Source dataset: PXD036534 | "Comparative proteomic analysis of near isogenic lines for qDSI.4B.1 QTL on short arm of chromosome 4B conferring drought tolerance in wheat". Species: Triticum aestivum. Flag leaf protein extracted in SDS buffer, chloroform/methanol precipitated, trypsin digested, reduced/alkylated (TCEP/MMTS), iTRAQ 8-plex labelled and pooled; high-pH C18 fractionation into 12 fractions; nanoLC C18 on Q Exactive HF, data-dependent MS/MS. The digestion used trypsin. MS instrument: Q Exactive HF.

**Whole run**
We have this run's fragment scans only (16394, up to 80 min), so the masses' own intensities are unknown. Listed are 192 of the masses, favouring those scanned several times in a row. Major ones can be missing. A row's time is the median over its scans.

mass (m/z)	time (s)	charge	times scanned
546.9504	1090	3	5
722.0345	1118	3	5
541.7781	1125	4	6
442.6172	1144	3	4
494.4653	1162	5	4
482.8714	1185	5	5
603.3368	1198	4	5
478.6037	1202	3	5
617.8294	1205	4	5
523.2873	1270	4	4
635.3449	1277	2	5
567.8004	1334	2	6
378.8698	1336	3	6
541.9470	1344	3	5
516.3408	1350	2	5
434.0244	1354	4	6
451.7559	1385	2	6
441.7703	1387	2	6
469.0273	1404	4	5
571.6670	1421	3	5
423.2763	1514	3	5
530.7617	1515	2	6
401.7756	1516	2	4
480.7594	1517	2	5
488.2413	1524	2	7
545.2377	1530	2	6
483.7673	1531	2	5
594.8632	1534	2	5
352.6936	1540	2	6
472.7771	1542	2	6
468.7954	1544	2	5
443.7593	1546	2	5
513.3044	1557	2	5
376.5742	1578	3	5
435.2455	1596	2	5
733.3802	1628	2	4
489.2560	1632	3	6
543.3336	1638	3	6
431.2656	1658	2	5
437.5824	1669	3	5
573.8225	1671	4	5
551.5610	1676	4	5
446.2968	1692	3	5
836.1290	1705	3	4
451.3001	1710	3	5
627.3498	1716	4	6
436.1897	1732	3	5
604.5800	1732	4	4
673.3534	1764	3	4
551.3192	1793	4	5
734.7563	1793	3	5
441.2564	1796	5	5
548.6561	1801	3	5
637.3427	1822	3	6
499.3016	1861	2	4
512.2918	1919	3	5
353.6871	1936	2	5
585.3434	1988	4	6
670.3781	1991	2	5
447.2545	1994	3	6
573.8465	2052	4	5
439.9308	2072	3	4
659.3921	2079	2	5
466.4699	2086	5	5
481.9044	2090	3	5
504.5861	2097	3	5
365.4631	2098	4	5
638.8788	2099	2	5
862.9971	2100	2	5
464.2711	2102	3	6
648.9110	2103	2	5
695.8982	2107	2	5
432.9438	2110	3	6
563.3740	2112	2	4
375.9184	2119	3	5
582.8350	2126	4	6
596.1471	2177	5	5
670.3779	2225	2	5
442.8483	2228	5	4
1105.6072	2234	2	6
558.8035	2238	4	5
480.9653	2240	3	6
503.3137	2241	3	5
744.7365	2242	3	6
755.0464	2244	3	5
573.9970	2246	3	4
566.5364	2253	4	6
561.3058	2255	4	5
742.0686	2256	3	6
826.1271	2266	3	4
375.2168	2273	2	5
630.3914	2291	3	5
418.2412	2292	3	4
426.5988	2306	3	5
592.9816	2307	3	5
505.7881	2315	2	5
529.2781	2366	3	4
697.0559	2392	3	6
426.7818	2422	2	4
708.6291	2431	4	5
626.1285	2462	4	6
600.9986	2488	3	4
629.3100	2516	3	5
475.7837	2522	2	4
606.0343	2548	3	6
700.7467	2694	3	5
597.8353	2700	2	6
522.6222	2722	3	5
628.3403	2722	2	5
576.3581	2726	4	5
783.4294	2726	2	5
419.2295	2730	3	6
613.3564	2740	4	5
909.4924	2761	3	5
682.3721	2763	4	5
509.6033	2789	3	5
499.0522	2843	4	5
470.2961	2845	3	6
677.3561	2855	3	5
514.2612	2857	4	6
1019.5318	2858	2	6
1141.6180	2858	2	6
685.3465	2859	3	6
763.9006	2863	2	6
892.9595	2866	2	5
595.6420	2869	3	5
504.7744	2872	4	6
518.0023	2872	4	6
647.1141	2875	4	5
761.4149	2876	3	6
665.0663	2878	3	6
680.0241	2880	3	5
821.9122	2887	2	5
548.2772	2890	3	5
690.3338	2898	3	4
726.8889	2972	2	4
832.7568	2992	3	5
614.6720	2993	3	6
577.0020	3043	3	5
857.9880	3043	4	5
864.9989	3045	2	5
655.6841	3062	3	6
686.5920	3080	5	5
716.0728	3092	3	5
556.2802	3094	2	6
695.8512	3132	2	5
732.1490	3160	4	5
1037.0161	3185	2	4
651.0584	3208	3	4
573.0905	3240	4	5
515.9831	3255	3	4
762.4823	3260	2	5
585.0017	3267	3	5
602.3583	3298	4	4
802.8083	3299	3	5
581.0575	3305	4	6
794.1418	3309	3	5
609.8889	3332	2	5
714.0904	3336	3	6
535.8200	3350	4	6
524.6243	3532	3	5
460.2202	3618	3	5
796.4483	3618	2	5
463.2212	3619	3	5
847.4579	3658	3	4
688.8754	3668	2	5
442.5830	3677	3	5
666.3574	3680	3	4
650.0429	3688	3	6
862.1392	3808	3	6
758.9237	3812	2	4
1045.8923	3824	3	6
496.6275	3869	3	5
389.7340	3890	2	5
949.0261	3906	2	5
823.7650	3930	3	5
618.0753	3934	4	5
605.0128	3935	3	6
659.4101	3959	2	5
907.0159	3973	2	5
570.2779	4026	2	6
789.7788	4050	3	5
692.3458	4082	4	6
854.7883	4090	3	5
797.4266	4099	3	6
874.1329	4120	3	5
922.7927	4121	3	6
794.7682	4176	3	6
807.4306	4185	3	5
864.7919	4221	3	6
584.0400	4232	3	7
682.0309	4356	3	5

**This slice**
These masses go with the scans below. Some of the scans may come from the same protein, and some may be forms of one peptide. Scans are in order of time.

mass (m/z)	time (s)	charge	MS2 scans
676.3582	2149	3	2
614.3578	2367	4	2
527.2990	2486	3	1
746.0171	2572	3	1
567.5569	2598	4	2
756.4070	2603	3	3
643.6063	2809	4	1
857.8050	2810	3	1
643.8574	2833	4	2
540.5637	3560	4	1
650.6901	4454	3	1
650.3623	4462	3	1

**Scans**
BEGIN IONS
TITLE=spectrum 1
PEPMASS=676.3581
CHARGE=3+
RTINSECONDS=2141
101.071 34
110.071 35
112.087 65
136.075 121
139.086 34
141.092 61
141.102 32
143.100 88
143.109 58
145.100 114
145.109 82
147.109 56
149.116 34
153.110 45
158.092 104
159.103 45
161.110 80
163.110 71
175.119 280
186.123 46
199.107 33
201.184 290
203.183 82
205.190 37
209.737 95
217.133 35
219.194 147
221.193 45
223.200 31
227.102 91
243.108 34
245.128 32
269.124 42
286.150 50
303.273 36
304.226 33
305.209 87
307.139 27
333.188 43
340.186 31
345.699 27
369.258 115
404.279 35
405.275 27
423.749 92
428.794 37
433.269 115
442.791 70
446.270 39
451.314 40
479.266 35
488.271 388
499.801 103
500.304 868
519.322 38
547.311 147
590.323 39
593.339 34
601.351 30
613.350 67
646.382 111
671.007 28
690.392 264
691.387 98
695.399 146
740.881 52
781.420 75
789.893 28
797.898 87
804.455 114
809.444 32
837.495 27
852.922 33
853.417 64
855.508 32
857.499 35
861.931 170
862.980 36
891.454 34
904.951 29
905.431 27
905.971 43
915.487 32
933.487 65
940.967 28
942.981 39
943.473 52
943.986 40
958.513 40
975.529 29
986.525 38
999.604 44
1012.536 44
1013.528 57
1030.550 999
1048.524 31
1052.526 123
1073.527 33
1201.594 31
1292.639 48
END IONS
Possible sequences:
* [iTRAQ8plex]-QNVYQDERPFISAR (confidence 99%)
Marked peaks: [(175.119, "y1 +R"), (333.188, "y3 +SA"), (446.270, "y4 +I"), (593.339, "y5 +F"), (690.392, "y6 +P"), (345.699, "y6++"), (423.749, "y7++ +R"), (975.529, "y8 +E"), (488.271, "y8++"), (740.881, "y12++"), (797.898, "y13++ +N"), (433.269, "b1 +[iTRAQ8plex]-Q"), (547.311, "b2 +N"), (646.382, "b3 +V"), (809.444, "b4 +Y"), (1052.526, "b6 +QD"), (891.454, "b12++"), (158.092, "y1-NH3"), (958.513, "y8-NH3"), (479.266, "y8-H2O++"), (1073.527, "y9-NH3"), (1201.594, "y10-NH3"), (405.275, "a1"), (519.322, "a2"), (101.071, "immonium Q"), (112.087, "immonium R-NH3"), (136.075, "immonium Y"), (305.209, "whole tag")]

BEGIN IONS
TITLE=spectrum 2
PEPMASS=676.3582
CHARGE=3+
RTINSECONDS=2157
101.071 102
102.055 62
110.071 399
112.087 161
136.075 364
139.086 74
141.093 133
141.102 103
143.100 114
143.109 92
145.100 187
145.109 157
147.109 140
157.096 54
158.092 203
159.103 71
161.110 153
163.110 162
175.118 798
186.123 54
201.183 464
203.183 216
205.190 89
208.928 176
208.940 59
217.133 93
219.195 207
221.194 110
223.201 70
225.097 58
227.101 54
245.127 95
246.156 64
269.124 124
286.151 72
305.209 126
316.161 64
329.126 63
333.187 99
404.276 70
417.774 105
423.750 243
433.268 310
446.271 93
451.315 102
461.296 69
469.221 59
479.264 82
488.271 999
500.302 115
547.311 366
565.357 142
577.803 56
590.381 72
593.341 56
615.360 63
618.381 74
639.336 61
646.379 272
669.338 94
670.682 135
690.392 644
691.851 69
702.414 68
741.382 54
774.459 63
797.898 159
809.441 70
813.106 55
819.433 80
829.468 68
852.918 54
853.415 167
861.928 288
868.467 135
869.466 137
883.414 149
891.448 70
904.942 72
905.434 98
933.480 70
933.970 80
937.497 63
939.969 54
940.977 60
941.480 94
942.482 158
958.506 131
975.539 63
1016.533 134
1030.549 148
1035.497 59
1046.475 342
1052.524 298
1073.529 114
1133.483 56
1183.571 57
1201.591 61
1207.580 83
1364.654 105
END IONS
Same precursor as scan 1 and at about the same time. The peaks in common include scan 1's y3, y4, y5, y6, y7++, y8, y8++ and y13++.
Possible sequences:
* [iTRAQ8plex]-QNVYQDERPFISAR (confidence 99%)
Marked peaks: [(175.118, "y1 +R"), (246.156, "y2 +A"), (333.187, "y3 +S"), (446.271, "y4 +I"), (593.341, "y5 +F"), (690.392, "y6 +P"), (423.750, "y7++ +R"), (975.539, "y8 +E"), (488.271, "y8++"), (797.898, "y13++"), (433.268, "b1 +[iTRAQ8plex]-Q"), (547.311, "b2 +N"), (646.379, "b3 +V"), (809.441, "b4 +Y"), (937.497, "b5 +Q"), (1052.524, "b6 +D"), (669.338, "b8++ +ER"), (891.448, "b12++"), (158.092, "y1-NH3"), (316.161, "y3-NH3"), (829.468, "y7-NH3"), (958.506, "y8-NH3"), (479.264, "y8-H2O++"), (1073.529, "y9-NH3"), (1201.591, "y10-NH3"), (1364.654, "y11-NH3"), (1035.497, "b6-NH3"), (618.381, "a3"), (670.682, "precursor-NH3+++"), (217.133, "int PF-CO"), (245.127, "int PF"), (286.151, "int ER"), (101.071, "immonium Q"), (102.055, "immonium E"), (112.087, "immonium R-NH3"), (136.075, "immonium Y"), (305.209, "whole tag")]

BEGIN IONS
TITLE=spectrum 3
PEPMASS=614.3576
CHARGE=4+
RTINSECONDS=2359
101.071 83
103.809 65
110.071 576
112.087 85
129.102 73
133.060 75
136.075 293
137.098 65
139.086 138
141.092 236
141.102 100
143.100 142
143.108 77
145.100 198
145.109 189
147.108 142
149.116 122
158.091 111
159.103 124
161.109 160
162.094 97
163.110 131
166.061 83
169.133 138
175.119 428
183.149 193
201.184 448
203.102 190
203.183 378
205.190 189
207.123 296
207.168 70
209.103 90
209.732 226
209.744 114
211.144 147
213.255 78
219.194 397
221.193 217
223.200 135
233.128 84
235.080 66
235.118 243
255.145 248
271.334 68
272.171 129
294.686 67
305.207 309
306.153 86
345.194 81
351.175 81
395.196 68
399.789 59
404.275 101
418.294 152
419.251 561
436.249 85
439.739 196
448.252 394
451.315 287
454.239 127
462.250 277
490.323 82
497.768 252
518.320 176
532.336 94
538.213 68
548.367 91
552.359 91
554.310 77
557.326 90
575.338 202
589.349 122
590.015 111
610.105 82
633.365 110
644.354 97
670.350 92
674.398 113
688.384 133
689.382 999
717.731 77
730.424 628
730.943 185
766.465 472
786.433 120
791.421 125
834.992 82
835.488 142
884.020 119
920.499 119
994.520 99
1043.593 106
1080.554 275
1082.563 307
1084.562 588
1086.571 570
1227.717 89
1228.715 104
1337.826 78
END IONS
Possible sequences:
* [iTRAQ8plex]-NVGNPHALGQK[iTRAQ8plex]PLTFPR (confidence 99%)
Marked peaks: [(175.119, "y1 +R"), (272.171, "y2 +P"), (633.365, "y5 +LTF"), (730.424, "y6 +P"), (674.398, "y9++ +GQK[iTRAQ8plex]"), (730.943, "y10++ +L"), (766.465, "y11++ +A"), (834.992, "y12++ +H"), (589.349, "y13+++ +P"), (419.251, "b1 +[iTRAQ8plex]-N"), (518.320, "b2 +V"), (575.338, "b3 +G"), (689.382, "b4 +N"), (786.433, "b5 +P"), (462.250, "b6++ +H"), (994.520, "b7 +A"), (497.768, "b7++"), (554.310, "b8++ +L"), (158.091, "y1-NH3"), (255.145, "y2-NH3"), (557.326, "b3-H2O"), (490.323, "a2"), (610.105, "precursor-NH3++++"), (306.153, "int PHA"), (101.071, "immonium Q"), (110.071, "immonium H"), (112.087, "immonium R-NH3"), (835.488, "y12++ isotope")]

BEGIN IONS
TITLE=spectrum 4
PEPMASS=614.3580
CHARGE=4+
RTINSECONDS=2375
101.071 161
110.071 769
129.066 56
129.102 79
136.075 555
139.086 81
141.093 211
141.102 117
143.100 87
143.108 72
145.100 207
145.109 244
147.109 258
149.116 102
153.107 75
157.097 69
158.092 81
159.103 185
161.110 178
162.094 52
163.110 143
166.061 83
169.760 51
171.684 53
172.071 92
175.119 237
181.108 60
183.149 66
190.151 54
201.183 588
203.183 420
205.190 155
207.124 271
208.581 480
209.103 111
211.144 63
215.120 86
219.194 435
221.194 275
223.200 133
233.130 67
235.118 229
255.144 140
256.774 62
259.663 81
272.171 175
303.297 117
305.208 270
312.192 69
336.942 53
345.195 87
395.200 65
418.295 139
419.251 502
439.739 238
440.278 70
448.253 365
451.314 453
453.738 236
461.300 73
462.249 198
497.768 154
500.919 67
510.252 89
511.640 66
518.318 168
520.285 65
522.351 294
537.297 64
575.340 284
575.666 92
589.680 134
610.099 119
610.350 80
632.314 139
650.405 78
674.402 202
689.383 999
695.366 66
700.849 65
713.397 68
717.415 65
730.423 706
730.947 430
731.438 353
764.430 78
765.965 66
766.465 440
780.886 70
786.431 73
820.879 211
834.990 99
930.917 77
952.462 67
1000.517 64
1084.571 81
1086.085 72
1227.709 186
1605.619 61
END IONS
Same precursor as scan 3 and at about the same time. Shared peaks include that scan's b7++, y1, y2, y6, y9++, y10++, y11++ and y12++.
Possible sequences:
* [iTRAQ8plex]-NVGNPHALGQK[iTRAQ8plex]PLTFPR (confidence 99%)
Marked peaks: [(175.119, "y1 +R"), (272.171, "y2 +P"), (520.285, "y4 +TF"), (730.423, "y6 +PL"), (674.402, "y9++ +GQK[iTRAQ8plex]"), (730.947, "y10++ +L"), (766.465, "y11++ +A"), (834.990, "y12++ +H"), (419.251, "b1 +[iTRAQ8plex]-N"), (518.318, "b2 +V"), (575.340, "b3 +G"), (689.383, "b4 +N"), (786.431, "b5 +P"), (462.249, "b6++ +H"), (497.768, "b7++ +A"), (575.666, "b11+++"), (158.092, "y1-NH3"), (255.144, "y2-NH3"), (713.397, "y6-NH3"), (453.738, "b6-NH3++"), (610.099, "precursor-NH3++++"), (1227.709, "precursor++"), (101.071, "immonium Q"), (110.071, "immonium H"), (305.208, "whole tag"), (610.350, "precursor-NH3++++ isotope")]

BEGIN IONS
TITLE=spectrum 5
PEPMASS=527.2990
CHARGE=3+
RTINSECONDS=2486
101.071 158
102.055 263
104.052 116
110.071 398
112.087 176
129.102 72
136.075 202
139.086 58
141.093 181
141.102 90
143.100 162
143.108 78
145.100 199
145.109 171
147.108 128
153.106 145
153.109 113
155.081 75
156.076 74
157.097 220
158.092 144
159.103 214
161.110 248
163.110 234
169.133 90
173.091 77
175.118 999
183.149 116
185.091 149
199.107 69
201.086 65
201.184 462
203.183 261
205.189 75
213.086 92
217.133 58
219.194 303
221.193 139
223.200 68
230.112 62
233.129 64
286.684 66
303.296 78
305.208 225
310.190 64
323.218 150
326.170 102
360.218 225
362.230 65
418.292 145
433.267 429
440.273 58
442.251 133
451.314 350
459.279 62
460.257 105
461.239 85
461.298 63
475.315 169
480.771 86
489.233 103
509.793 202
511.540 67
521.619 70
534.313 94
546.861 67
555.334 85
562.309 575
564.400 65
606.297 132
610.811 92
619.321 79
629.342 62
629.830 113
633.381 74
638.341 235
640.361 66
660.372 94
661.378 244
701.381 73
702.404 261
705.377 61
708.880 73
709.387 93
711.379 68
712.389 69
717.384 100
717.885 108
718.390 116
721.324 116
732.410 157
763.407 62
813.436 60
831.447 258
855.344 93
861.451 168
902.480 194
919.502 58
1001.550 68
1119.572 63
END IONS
Possible sequences:
* [iTRAQ8plex]-QEVAEFIQRR (confidence 99%)
Marked peaks: [(175.118, "y1 +R"), (459.279, "y3 +QR"), (286.684, "y4++ +I"), (360.218, "y5++ +F"), (919.502, "y7 +AE"), (460.257, "y7++"), (509.793, "y8++ +V"), (433.267, "b1 +[iTRAQ8plex]-Q"), (562.309, "b2 +E"), (661.378, "b3 +V"), (732.410, "b4 +A"), (861.451, "b5 +E"), (158.092, "y1-NH3"), (442.251, "y3-NH3"), (555.334, "y4-NH3"), (702.404, "y5-NH3"), (831.447, "y6-NH3"), (902.480, "y7-NH3"), (1001.550, "y8-NH3"), (534.313, "a2"), (633.381, "a3"), (521.619, "precursor-NH3+++"), (461.239, "int AEFI"), (101.071, "immonium Q"), (102.055, "immonium E"), (112.087, "immonium R-NH3")]

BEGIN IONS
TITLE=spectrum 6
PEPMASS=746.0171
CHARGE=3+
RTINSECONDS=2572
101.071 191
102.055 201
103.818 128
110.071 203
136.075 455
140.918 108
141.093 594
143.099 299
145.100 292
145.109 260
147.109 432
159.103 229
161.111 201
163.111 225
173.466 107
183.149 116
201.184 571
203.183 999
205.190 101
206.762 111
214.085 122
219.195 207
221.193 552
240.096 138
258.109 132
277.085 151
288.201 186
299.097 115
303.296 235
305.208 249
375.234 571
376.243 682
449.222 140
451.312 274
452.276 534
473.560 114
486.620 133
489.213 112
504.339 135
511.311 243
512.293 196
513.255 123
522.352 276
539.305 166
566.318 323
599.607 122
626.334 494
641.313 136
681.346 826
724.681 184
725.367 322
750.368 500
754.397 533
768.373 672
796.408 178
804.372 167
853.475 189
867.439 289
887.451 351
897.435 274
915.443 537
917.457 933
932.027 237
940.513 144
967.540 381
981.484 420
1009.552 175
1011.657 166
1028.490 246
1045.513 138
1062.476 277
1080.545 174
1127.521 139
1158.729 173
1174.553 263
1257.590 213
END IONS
Possible sequences:
* [iTRAQ8plex]-FNDSFM[Oxidation]EQYQNHSRL (confidence 99%)
Marked peaks: [(288.201, "y2 +RL"), (375.234, "y3 +S"), (512.293, "y4 +H"), (626.334, "y5 +N"), (754.397, "y6 +Q"), (917.457, "y7 +Y"), (1045.513, "y8 +Q"), (1174.553, "y9 +E"), (452.276, "b1 +[iTRAQ8plex]-F"), (566.318, "b2 +N"), (681.346, "b3 +D"), (768.373, "b4 +S"), (915.443, "b5 +F"), (1062.476, "b6 +M[Oxidation]"), (1028.490, "y8-NH3"), (1257.590, "y10-CH4SO"), (750.368, "b4-H2O"), (897.435, "b5-H2O"), (1127.521, "b7-CH4SO"), (887.451, "a5"), (724.681, "precursor-CH4SO+++"), (101.071, "immonium Q"), (102.055, "immonium E"), (110.071, "immonium H"), (136.075, "immonium Y"), (305.208, "whole tag")]

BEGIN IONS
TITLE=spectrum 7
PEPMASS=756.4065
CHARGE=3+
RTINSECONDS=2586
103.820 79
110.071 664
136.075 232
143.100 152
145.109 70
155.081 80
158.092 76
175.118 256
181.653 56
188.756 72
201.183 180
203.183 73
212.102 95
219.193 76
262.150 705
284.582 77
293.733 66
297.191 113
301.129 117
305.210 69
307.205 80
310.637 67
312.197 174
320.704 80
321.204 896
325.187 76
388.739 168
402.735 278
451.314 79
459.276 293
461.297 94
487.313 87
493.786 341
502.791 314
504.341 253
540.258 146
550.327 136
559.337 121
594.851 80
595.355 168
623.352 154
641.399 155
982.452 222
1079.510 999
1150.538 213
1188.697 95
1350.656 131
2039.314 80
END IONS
Possible sequences:
* AK[iTRAQ8plex]HYLSLAPGGLGAYSDSR (confidence 99%)
Marked peaks: [(175.118, "y1 +R"), (262.150, "y2 +S"), (982.452, "y10"), (1079.510, "y11 +P"), (540.258, "y11++"), (1150.538, "y12 +A"), (1350.656, "y14 +SL"), (504.341, "b2 +AK[iTRAQ8plex]"), (641.399, "b3 +H"), (321.204, "b3++"), (402.735, "b4++ +Y"), (459.276, "b5++ +L"), (502.791, "b6++ +S"), (559.337, "b7++ +L"), (1188.697, "b8 +A"), (594.851, "b8++"), (158.092, "y1-NH3"), (487.313, "b2-NH3"), (312.197, "b3-H2O++"), (493.786, "b6-H2O++"), (550.327, "b7-H2O++"), (155.081, "int PG"), (212.102, "int PGG"), (301.129, "int HY"), (325.187, "int PGGL"), (110.071, "immonium H"), (136.075, "immonium Y"), (305.210, "whole tag")]

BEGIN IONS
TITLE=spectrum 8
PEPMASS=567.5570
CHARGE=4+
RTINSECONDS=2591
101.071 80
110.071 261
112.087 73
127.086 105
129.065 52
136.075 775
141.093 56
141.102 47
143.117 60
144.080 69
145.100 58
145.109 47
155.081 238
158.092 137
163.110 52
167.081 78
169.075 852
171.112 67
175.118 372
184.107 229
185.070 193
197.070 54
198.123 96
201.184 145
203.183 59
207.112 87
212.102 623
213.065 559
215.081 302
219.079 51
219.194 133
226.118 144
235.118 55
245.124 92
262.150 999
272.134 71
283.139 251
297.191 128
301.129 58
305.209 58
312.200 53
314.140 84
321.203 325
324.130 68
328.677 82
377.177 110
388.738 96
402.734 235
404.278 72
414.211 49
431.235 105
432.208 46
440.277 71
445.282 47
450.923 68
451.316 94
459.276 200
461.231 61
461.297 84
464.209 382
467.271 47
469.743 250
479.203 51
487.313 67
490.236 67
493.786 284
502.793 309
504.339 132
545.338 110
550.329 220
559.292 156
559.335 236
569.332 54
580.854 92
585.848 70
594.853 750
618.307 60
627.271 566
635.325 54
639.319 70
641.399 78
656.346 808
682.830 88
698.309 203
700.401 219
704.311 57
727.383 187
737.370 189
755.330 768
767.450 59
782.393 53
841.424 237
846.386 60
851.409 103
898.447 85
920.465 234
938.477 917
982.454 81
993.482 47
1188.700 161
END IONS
Same neutral mass as scan 7, in a different charge state and at about the same time. Shared peaks include scan 7's b5++, b6++, b7++, b8, b8++, y1, y2 and y10.
Possible sequences:
* AK[iTRAQ8plex]HYLSLAPGGLGAYSDSR (confidence 99%)
Marked peaks: [(175.118, "y1 +R"), (262.150, "y2 +S"), (377.177, "y3 +D"), (464.209, "y4 +S"), (627.271, "y5 +Y"), (314.140, "y5++"), (698.309, "y6 +A"), (755.330, "y7 +G"), (982.454, "y10 +GGL"), (504.339, "b2 +AK[iTRAQ8plex]"), (641.399, "b3 +H"), (321.203, "b3++"), (402.734, "b4++ +Y"), (459.276, "b5++ +L"), (502.793, "b6++ +S"), (559.335, "b7++ +L"), (1188.700, "b8 +A"), (594.853, "b8++"), (700.401, "b11++ +PGG"), (467.271, "b11+++"), (158.092, "y1-NH3"), (245.124, "y2-NH3"), (487.313, "b2-NH3"), (312.200, "b3-H2O++"), (493.786, "b6-H2O++"), (550.329, "b7-H2O++"), (585.848, "b8-H2O++"), (101.071, "int GA-CO"), (127.086, "int PG-CO"), (129.065, "int GA"), (143.117, "int GL-CO"), (155.081, "int PG"), (171.112, "int GL"), (212.102, "int PGG"), (226.118, "int APG"), (283.139, "int APGG"), (301.129, "int HY"), (414.211, "int HYL"), (110.071, "immonium H"), (112.087, "immonium R-NH3"), (136.075, "immonium Y"), (305.209, "whole tag")]

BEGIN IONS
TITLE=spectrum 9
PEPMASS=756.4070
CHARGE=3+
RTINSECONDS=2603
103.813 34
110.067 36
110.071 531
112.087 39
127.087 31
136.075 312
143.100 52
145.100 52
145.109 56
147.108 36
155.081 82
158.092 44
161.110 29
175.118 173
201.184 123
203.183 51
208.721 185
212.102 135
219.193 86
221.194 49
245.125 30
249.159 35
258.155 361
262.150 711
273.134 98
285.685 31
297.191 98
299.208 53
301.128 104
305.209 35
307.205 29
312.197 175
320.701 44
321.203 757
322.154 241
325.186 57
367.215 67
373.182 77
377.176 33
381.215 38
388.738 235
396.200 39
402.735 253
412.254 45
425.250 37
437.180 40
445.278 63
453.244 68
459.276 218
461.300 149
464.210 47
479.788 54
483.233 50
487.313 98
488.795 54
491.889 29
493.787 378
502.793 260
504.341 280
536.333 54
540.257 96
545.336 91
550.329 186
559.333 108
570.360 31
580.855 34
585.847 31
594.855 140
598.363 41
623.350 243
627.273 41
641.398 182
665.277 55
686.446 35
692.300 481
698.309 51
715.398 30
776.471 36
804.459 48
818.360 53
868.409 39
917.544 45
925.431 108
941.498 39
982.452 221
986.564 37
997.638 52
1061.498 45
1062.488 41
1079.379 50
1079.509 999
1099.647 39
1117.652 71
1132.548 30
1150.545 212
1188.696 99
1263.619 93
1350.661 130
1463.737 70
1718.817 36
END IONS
The same neutral mass as scan 8, at another charge and at about the same time. The peaks in common include scan 8's b8++, y1, y2, y3, y4, y5, y6 and y10.
Possible sequences:
* AK[iTRAQ8plex]HYLSLAPGGLGAYSDSR (confidence 99%)
Marked peaks: [(175.118, "y1 +R"), (262.150, "y2 +S"), (377.176, "y3 +D"), (464.210, "y4 +S"), (627.273, "y5 +Y"), (698.309, "y6 +A"), (868.409, "y8 +LG"), (925.431, "y9 +G"), (982.452, "y10 +G"), (1079.509, "y11 +P"), (540.257, "y11++"), (1150.545, "y12 +A"), (1263.619, "y13 +L"), (1350.661, "y14 +S"), (1463.737, "y15 +L"), (504.341, "b2 +AK[iTRAQ8plex]"), (641.398, "b3 +H"), (321.203, "b3++"), (804.459, "b4 +Y"), (402.735, "b4++"), (917.544, "b5 +L"), (459.276, "b5++"), (502.793, "b6++ +S"), (1117.652, "b7 +L"), (559.333, "b7++"), (1188.696, "b8 +A"), (594.855, "b8++"), (158.092, "y1-NH3"), (245.125, "y2-NH3"), (1061.498, "y11-H2O"), (1062.488, "y11-NH3"), (487.313, "b2-NH3"), (312.197, "b3-H2O++"), (986.564, "b6-H2O"), (493.787, "b6-H2O++"), (1099.647, "b7-H2O"), (550.329, "b7-H2O++"), (585.847, "b8-H2O++"), (776.471, "a4"), (127.087, "int PG-CO"), (155.081, "int PG"), (212.102, "int PGG"), (273.134, "int HY-CO"), (301.128, "int HY"), (325.186, "int PGGL"), (453.244, "int PGGLGA"), (570.360, "int K[iTRAQ8plex]H"), (110.071, "immonium H"), (112.087, "immonium R-NH3"), (136.075, "immonium Y"), (305.209, "whole tag")]

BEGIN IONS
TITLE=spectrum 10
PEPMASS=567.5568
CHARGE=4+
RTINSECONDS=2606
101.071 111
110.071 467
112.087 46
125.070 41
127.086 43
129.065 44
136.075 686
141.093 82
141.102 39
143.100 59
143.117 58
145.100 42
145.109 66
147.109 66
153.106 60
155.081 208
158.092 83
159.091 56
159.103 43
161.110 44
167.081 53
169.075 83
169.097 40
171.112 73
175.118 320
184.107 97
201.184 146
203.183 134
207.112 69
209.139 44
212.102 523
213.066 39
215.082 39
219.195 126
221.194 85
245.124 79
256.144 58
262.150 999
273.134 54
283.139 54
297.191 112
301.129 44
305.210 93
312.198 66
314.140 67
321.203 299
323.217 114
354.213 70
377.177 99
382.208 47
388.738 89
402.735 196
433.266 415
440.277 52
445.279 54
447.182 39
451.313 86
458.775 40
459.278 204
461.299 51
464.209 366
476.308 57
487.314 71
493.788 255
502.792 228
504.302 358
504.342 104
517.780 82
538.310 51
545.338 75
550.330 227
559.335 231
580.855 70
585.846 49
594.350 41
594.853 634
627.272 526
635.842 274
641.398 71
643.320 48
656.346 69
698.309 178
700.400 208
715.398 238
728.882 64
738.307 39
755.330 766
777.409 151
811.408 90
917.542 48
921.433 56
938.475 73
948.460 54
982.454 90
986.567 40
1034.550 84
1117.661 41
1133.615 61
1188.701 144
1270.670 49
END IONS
Same neutral mass as scan 7, at another charge and at about the same time. Shared peaks include that scan's b5++, b6++, b7++, b8, b8++, y1, y2 and y10.
Possible sequences:
* AK[iTRAQ8plex]HYLSLAPGGLGAYSDSR (confidence 99%)
Marked peaks: [(175.118, "y1 +R"), (262.150, "y2 +S"), (377.177, "y3 +D"), (464.209, "y4 +S"), (627.272, "y5 +Y"), (314.140, "y5++"), (698.309, "y6 +A"), (755.330, "y7 +G"), (982.454, "y10 +GGL"), (504.342, "b2 +AK[iTRAQ8plex]"), (641.398, "b3 +H"), (321.203, "b3++"), (402.735, "b4++ +Y"), (917.542, "b5 +L"), (459.278, "b5++"), (502.792, "b6++ +S"), (1117.661, "b7 +L"), (559.335, "b7++"), (1188.701, "b8 +A"), (594.853, "b8++"), (700.400, "b11++ +PGG"), (158.092, "y1-NH3"), (245.124, "y2-NH3"), (447.182, "y4-NH3"), (738.307, "y7-NH3"), (487.314, "b2-NH3"), (312.198, "b3-H2O++"), (986.567, "b6-H2O"), (493.788, "b6-H2O++"), (550.330, "b7-H2O++"), (585.846, "b8-H2O++"), (101.071, "int GA-CO"), (127.086, "int PG-CO"), (129.065, "int GA"), (141.102, "int AP-CO"), (143.117, "int GL-CO"), (155.081, "int PG"), (169.097, "int AP"), (171.112, "int GL"), (212.102, "int PGG"), (273.134, "int HY-CO"), (283.139, "int APGG"), (301.129, "int HY"), (382.208, "int PGGLG"), (110.071, "immonium H"), (112.087, "immonium R-NH3"), (136.075, "immonium Y"), (305.210, "whole tag")]

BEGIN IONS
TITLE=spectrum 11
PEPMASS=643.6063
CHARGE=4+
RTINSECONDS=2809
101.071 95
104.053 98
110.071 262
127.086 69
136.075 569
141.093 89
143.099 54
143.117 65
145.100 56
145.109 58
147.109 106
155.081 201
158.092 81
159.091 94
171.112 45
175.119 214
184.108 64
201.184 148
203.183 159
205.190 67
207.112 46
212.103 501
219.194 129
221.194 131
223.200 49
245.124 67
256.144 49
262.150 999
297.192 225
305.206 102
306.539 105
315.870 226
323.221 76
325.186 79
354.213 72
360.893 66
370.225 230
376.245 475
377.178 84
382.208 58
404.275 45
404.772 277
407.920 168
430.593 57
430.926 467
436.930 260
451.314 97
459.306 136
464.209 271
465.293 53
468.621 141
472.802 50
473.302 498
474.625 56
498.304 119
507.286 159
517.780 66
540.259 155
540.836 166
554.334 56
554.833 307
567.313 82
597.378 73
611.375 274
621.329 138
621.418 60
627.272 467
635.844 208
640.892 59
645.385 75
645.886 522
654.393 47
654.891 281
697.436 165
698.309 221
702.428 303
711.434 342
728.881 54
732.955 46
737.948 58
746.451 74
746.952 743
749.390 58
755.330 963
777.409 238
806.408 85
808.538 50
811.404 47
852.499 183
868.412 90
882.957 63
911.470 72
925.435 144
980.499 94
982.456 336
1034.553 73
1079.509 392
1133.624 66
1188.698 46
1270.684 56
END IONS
Against scan 9, this peptide measures about 304.20 Da heavier. Shared peaks include that scan's y4, y5, y6, y8, y9, y10, y11 and y11++. Moved by the same mass, divided by the ion's charge: scan 9's b2 to 808.538, b3++ to 473.302, b4++ to 554.833, b5++ to 611.375, b6++ to 654.891.
Possible sequences:
* [iTRAQ8plex]-AK[iTRAQ8plex]HYLSLAPGGLGAYSDSR (confidence 99%)
Marked peaks: [(175.119, "y1 +R"), (262.150, "y2 +S"), (377.178, "y3 +D"), (464.209, "y4 +S"), (627.272, "y5 +Y"), (698.309, "y6 +A"), (755.330, "y7 +G"), (868.412, "y8 +L"), (925.435, "y9 +G"), (982.456, "y10 +G"), (1079.509, "y11 +P"), (540.259, "y11++"), (376.245, "b1 +[iTRAQ8plex]-A"), (808.538, "b2 +K[iTRAQ8plex]"), (404.772, "b2++"), (473.302, "b3++ +H"), (315.870, "b3+++"), (554.833, "b4++ +Y"), (370.225, "b4+++"), (611.375, "b5++ +L"), (407.920, "b5+++"), (654.891, "b6++ +S"), (436.930, "b6+++"), (711.434, "b7++ +L"), (474.625, "b7+++"), (746.952, "b8++ +A"), (498.304, "b8+++"), (852.499, "b11++ +PGG"), (158.092, "y1-NH3"), (245.124, "y2-NH3"), (645.886, "b6-H2O++"), (702.428, "b7-H2O++"), (737.948, "b8-H2O++"), (127.086, "int PG-CO"), (143.117, "int GL-CO"), (155.081, "int PG"), (171.112, "int GL"), (212.103, "int PGG"), (325.186, "int PGGL"), (382.208, "int PGGLG"), (110.071, "immonium H"), (136.075, "immonium Y")]

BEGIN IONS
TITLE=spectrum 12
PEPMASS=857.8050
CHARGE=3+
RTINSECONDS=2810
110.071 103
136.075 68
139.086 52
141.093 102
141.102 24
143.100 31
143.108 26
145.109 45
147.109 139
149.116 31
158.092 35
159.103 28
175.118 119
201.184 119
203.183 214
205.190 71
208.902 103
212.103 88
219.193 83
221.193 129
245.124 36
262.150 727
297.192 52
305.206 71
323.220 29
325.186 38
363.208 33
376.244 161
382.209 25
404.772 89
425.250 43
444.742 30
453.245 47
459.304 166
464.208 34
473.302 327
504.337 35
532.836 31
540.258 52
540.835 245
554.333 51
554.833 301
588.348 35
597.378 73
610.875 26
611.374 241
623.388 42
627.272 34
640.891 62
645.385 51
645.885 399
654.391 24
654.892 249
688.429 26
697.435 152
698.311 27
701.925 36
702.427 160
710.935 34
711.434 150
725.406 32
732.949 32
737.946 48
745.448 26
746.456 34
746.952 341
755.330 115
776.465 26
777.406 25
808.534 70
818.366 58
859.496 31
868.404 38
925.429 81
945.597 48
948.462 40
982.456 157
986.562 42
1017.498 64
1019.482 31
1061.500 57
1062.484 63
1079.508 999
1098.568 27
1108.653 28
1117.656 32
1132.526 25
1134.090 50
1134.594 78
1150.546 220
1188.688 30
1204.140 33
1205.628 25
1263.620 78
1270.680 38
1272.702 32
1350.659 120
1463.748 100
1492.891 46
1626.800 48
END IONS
Same neutral mass as scan 11, in a different charge state and at about the same time. The peaks in common include scan 11's y5, y6, y7, y8, y9, y10, y11 and y11++.
Possible sequences:
* [iTRAQ8plex]-AK[iTRAQ8plex]HYLSLAPGGLGAYSDSR (confidence 99%)
Marked peaks: [(175.118, "y1 +R"), (262.150, "y2 +S"), (464.208, "y4 +SD"), (627.272, "y5 +Y"), (698.311, "y6 +A"), (755.330, "y7 +G"), (868.404, "y8 +L"), (925.429, "y9 +G"), (982.456, "y10 +G"), (1079.508, "y11 +P"), (540.258, "y11++"), (1150.546, "y12 +A"), (1263.620, "y13 +L"), (1350.659, "y14 +S"), (1463.748, "y15 +L"), (1626.800, "y16 +Y"), (1098.568, "y18++ +K[iTRAQ8plex]H"), (376.244, "b1 +[iTRAQ8plex]-A"), (808.534, "b2 +K[iTRAQ8plex]"), (404.772, "b2++"), (945.597, "b3 +H"), (473.302, "b3++"), (1108.653, "b4 +Y"), (554.833, "b4++"), (611.374, "b5++ +L"), (654.892, "b6++ +S"), (711.434, "b7++ +L"), (1492.891, "b8 +A"), (746.952, "b8++"), (158.092, "y1-NH3"), (245.124, "y2-NH3"), (1061.500, "y11-H2O"), (1062.484, "y11-NH3"), (1132.526, "y12-H2O"), (645.885, "b6-H2O++"), (702.427, "b7-H2O++"), (737.946, "b8-H2O++"), (212.103, "int PGG"), (325.186, "int PGGL"), (453.245, "int PGGLGA"), (110.071, "immonium H"), (136.075, "immonium Y")]

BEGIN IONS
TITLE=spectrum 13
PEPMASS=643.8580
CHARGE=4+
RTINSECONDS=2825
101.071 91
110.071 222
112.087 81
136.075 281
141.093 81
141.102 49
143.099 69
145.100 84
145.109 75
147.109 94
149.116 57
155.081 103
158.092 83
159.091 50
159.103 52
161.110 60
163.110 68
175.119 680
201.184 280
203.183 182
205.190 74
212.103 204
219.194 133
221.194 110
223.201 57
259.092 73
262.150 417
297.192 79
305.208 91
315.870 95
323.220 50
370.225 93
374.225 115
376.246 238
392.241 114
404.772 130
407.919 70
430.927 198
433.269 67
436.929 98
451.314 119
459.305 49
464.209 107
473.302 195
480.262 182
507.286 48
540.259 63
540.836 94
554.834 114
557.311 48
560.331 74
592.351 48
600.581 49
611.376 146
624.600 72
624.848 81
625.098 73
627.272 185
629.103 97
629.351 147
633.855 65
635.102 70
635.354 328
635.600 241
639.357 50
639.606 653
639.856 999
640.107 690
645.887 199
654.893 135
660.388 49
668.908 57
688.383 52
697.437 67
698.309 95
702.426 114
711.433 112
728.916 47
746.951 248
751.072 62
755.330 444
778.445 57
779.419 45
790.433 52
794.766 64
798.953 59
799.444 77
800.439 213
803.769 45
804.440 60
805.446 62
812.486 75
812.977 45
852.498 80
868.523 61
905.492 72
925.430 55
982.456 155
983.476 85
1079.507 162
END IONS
Possible sequences:
* [iTRAQ8plex]-AK[iTRAQ8plex]HYLSLAPGGLGAYSDSR selected as M+1 (confidence 99%)
Marked peaks: [(175.119, "y1 +R"), (262.150, "y2 +S"), (464.209, "y4 +SD"), (627.272, "y5 +Y"), (698.309, "y6 +A"), (755.330, "y7 +G"), (925.430, "y9 +GL"), (982.456, "y10 +G"), (1079.507, "y11 +P"), (540.259, "y11++"), (376.246, "b1 +[iTRAQ8plex]-A"), (404.772, "b2++ +K[iTRAQ8plex]"), (473.302, "b3++ +H"), (315.870, "b3+++"), (554.834, "b4++ +Y"), (370.225, "b4+++"), (611.376, "b5++ +L"), (407.919, "b5+++"), (654.893, "b6++ +S"), (436.929, "b6+++"), (711.433, "b7++ +L"), (746.951, "b8++ +A"), (852.498, "b11++ +PGG"), (158.092, "y1-NH3"), (645.887, "b6-H2O++"), (702.426, "b7-H2O++"), (639.357, "precursor-NH3++++"), (212.103, "int PGG"), (110.071, "immonium H"), (112.087, "immonium R-NH3"), (136.075, "immonium Y"), (305.208, "whole tag"), (639.606, "precursor-NH3++++ isotope"), (639.856, "precursor-NH3++++ 2nd isotope"), (640.107, "precursor-NH3++++ 3rd isotope")]

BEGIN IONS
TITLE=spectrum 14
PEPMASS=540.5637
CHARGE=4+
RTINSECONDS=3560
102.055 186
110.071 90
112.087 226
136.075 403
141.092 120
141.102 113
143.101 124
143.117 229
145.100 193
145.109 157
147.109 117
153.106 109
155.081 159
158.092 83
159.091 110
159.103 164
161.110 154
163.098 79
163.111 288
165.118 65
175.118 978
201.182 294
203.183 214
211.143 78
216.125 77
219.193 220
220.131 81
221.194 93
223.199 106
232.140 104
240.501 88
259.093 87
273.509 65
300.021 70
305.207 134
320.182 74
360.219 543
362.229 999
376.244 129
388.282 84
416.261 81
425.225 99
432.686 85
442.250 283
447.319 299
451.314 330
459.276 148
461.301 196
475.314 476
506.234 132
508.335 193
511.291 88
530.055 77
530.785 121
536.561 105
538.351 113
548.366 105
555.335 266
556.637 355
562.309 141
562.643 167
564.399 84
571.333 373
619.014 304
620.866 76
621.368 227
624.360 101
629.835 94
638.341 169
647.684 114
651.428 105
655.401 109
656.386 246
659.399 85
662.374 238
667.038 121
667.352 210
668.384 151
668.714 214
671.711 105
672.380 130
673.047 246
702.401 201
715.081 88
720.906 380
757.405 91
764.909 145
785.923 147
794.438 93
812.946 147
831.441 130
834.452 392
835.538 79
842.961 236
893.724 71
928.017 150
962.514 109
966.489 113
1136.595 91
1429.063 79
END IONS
Against scan 5, the neutral mass is about 579.35 Da heavier. Shared peaks include that scan's y1, y3 and y5++.
Possible sequences:
* [iTRAQ8plex]-GIPGVRQEVAEFIQRR (confidence 99%)
Marked peaks: [(175.118, "y1 +R"), (459.276, "y3 +QR"), (360.219, "y5++ +FI"), (638.341, "y10++"), (842.961, "y14++"), (562.309, "y14+++"), (362.229, "b1 +[iTRAQ8plex]-G"), (475.314, "b2 +I"), (571.333, "b8++"), (620.866, "b9++ +V"), (656.386, "b10++ +A"), (720.906, "b11++ +E"), (794.438, "b12++ +F"), (662.374, "b15+++ +IQR"), (158.092, "y1-NH3"), (442.250, "y3-NH3"), (555.335, "y4-NH3"), (702.401, "y5-NH3"), (831.441, "y6-NH3"), (757.405, "y12-NH3++"), (834.452, "y14-NH3++"), (785.923, "b12-NH3++"), (447.319, "a2"), (667.352, "int PGVRQE"), (102.055, "immonium E"), (112.087, "immonium R-NH3"), (562.643, "y14+++ isotope")]

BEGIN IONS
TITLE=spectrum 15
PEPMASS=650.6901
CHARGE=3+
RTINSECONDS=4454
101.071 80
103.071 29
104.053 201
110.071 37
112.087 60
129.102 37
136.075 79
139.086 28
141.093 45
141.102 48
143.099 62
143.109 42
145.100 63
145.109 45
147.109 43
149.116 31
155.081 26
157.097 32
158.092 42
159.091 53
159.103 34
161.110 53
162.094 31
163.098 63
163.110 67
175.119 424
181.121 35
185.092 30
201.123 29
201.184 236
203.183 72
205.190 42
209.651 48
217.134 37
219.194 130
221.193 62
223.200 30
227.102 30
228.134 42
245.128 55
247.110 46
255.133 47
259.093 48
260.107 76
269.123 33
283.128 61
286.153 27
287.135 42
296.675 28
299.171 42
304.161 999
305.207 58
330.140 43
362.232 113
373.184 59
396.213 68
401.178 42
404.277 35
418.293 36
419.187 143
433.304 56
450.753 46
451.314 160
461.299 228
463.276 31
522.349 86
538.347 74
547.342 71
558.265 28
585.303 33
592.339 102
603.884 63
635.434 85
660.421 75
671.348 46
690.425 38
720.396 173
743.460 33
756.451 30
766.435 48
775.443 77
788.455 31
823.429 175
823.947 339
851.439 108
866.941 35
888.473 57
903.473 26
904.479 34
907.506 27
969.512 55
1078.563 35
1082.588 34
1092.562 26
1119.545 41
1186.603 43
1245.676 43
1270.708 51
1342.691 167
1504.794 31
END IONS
Possible sequences:
* [iTRAQ8plex]-GVMQMLNAIIRN[Deamidated]ER (confidence 99%)
Marked peaks: [(175.119, "y1 +R"), (304.161, "y2 +E"), (419.187, "y3 +N[Deamidated]"), (362.232, "b1 +[iTRAQ8plex]-G"), (461.299, "b2 +V"), (592.339, "b3 +M"), (720.396, "b4 +Q"), (851.439, "b5 +M"), (1078.563, "b7 +LN"), (766.435, "b11++"), (823.947, "b12++ +N[Deamidated]"), (888.473, "b13++ +E"), (158.092, "y1-NH3"), (286.153, "y2-H2O"), (287.135, "y2-NH3"), (401.178, "y3-H2O"), (558.265, "y4-NH3"), (671.348, "y5-NH3"), (969.512, "y8-NH3"), (1082.588, "y9-NH3"), (1245.676, "b9-NH3"), (433.304, "a2"), (217.134, "int ML-CO"), (228.134, "int LN"), (245.128, "int ML"), (260.107, "int MQ"), (299.171, "int LNA"), (101.071, "immonium Q"), (104.053, "immonium M"), (112.087, "immonium R-NH3")]

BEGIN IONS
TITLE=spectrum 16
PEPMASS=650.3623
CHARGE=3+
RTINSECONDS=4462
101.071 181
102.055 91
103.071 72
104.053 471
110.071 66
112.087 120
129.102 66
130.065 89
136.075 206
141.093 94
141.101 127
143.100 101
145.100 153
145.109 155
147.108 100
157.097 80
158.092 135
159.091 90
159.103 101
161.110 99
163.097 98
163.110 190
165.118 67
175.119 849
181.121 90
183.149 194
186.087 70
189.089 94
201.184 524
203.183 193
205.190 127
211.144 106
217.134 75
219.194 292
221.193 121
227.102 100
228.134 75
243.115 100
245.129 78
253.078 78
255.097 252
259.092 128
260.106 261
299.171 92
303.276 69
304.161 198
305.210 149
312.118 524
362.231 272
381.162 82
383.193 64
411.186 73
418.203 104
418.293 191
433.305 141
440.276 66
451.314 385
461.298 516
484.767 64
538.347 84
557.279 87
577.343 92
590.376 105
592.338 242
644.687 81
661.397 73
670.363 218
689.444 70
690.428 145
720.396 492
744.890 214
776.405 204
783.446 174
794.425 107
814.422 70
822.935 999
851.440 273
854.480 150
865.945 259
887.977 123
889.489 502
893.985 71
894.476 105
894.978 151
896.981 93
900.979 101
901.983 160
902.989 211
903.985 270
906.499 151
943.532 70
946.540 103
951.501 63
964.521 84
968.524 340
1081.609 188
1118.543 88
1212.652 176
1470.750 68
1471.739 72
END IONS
Relative to scan 15, the neutral mass is about 0.98 Da lighter. The peaks in common include scan 15's b1, b2, b3, b4, b5, y1 and y2. Moved by the same mass, divided by the ion's charge: scan 15's b13++ to 887.977, y3 to 418.203.
Possible sequences:
* [iTRAQ8plex]-GVMQMLNAIIRNER (confidence 99%)
Marked peaks: [(175.119, "y1 +R"), (304.161, "y2 +E"), (418.203, "y3 +N"), (744.890, "y12++"), (794.425, "y13++ +V"), (362.231, "b1 +[iTRAQ8plex]-G"), (461.298, "b2 +V"), (592.338, "b3 +M"), (720.396, "b4 +Q"), (851.440, "b5 +M"), (964.521, "b6 +L"), (887.977, "b13++"), (158.092, "y1-NH3"), (557.279, "y4-NH3"), (670.363, "y5-NH3"), (783.446, "y6-NH3"), (854.480, "y7-NH3"), (968.524, "y8-NH3"), (484.767, "y8-NH3++"), (1081.609, "y9-NH3"), (1212.652, "y10-NH3"), (1470.750, "y12-H2O"), (1471.739, "y12-NH3"), (433.305, "a2"), (644.687, "precursor-NH3+++"), (299.171, "int LNA"), (101.071, "immonium Q"), (102.055, "immonium E"), (104.053, "immonium M"), (112.087, "immonium R-NH3"), (305.210, "whole tag")]

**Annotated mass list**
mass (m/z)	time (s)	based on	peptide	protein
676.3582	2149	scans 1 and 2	[iTRAQ8plex]-QNVYQDERPFISAR	Alanine aminotransferase 2 (W5AUD8)
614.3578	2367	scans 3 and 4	[iTRAQ8plex]-NVGNPHALGQK[iTRAQ8plex]PLTFPR	Alanine aminotransferase 2 (W5AUD8)
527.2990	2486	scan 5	[iTRAQ8plex]-QEVAEFIQRR	Alanine aminotransferase 2 (W5AUD8)
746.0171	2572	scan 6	[iTRAQ8plex]-FNDSFM[Oxidation]EQYQNHSRL	a variant or close relative of Alanine aminotransferase 2 (W5AUD8)
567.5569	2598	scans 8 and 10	AK[iTRAQ8plex]HYLSLAPGGLGAYSDSR	Alanine aminotransferase 2 (W5AUD8)
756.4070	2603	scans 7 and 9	AK[iTRAQ8plex]HYLSLAPGGLGAYSDSR	Alanine aminotransferase 2 (W5AUD8)
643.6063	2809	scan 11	[iTRAQ8plex]-AK[iTRAQ8plex]HYLSLAPGGLGAYSDSR	Alanine aminotransferase 2 (W5AUD8)
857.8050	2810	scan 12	[iTRAQ8plex]-AK[iTRAQ8plex]HYLSLAPGGLGAYSDSR	Alanine aminotransferase 2 (W5AUD8)
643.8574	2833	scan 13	[iTRAQ8plex]-AK[iTRAQ8plex]HYLSLAPGGLGAYSDSR selected as M+1	Alanine aminotransferase 2 (W5AUD8)
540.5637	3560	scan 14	[iTRAQ8plex]-GIPGVRQEVAEFIQRR	Alanine aminotransferase 2 (W5AUD8)
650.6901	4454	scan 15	[iTRAQ8plex]-GVMQMLNAIIRN[Deamidated]ER	Alanine aminotransferase 2 (W5AUD8)
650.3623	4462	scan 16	[iTRAQ8plex]-GVMQMLNAIIRNER	Alanine aminotransferase 2 (W5AUD8)

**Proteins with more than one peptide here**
- Scans 1, 2, 3, 4, 5, 6, 7, 8, 9, 10, 11, 12, 13, 14, 15 and 16: 7 peptides of Alanine aminotransferase 2 (LOC123188854, W5AUD8) or of its close relatives.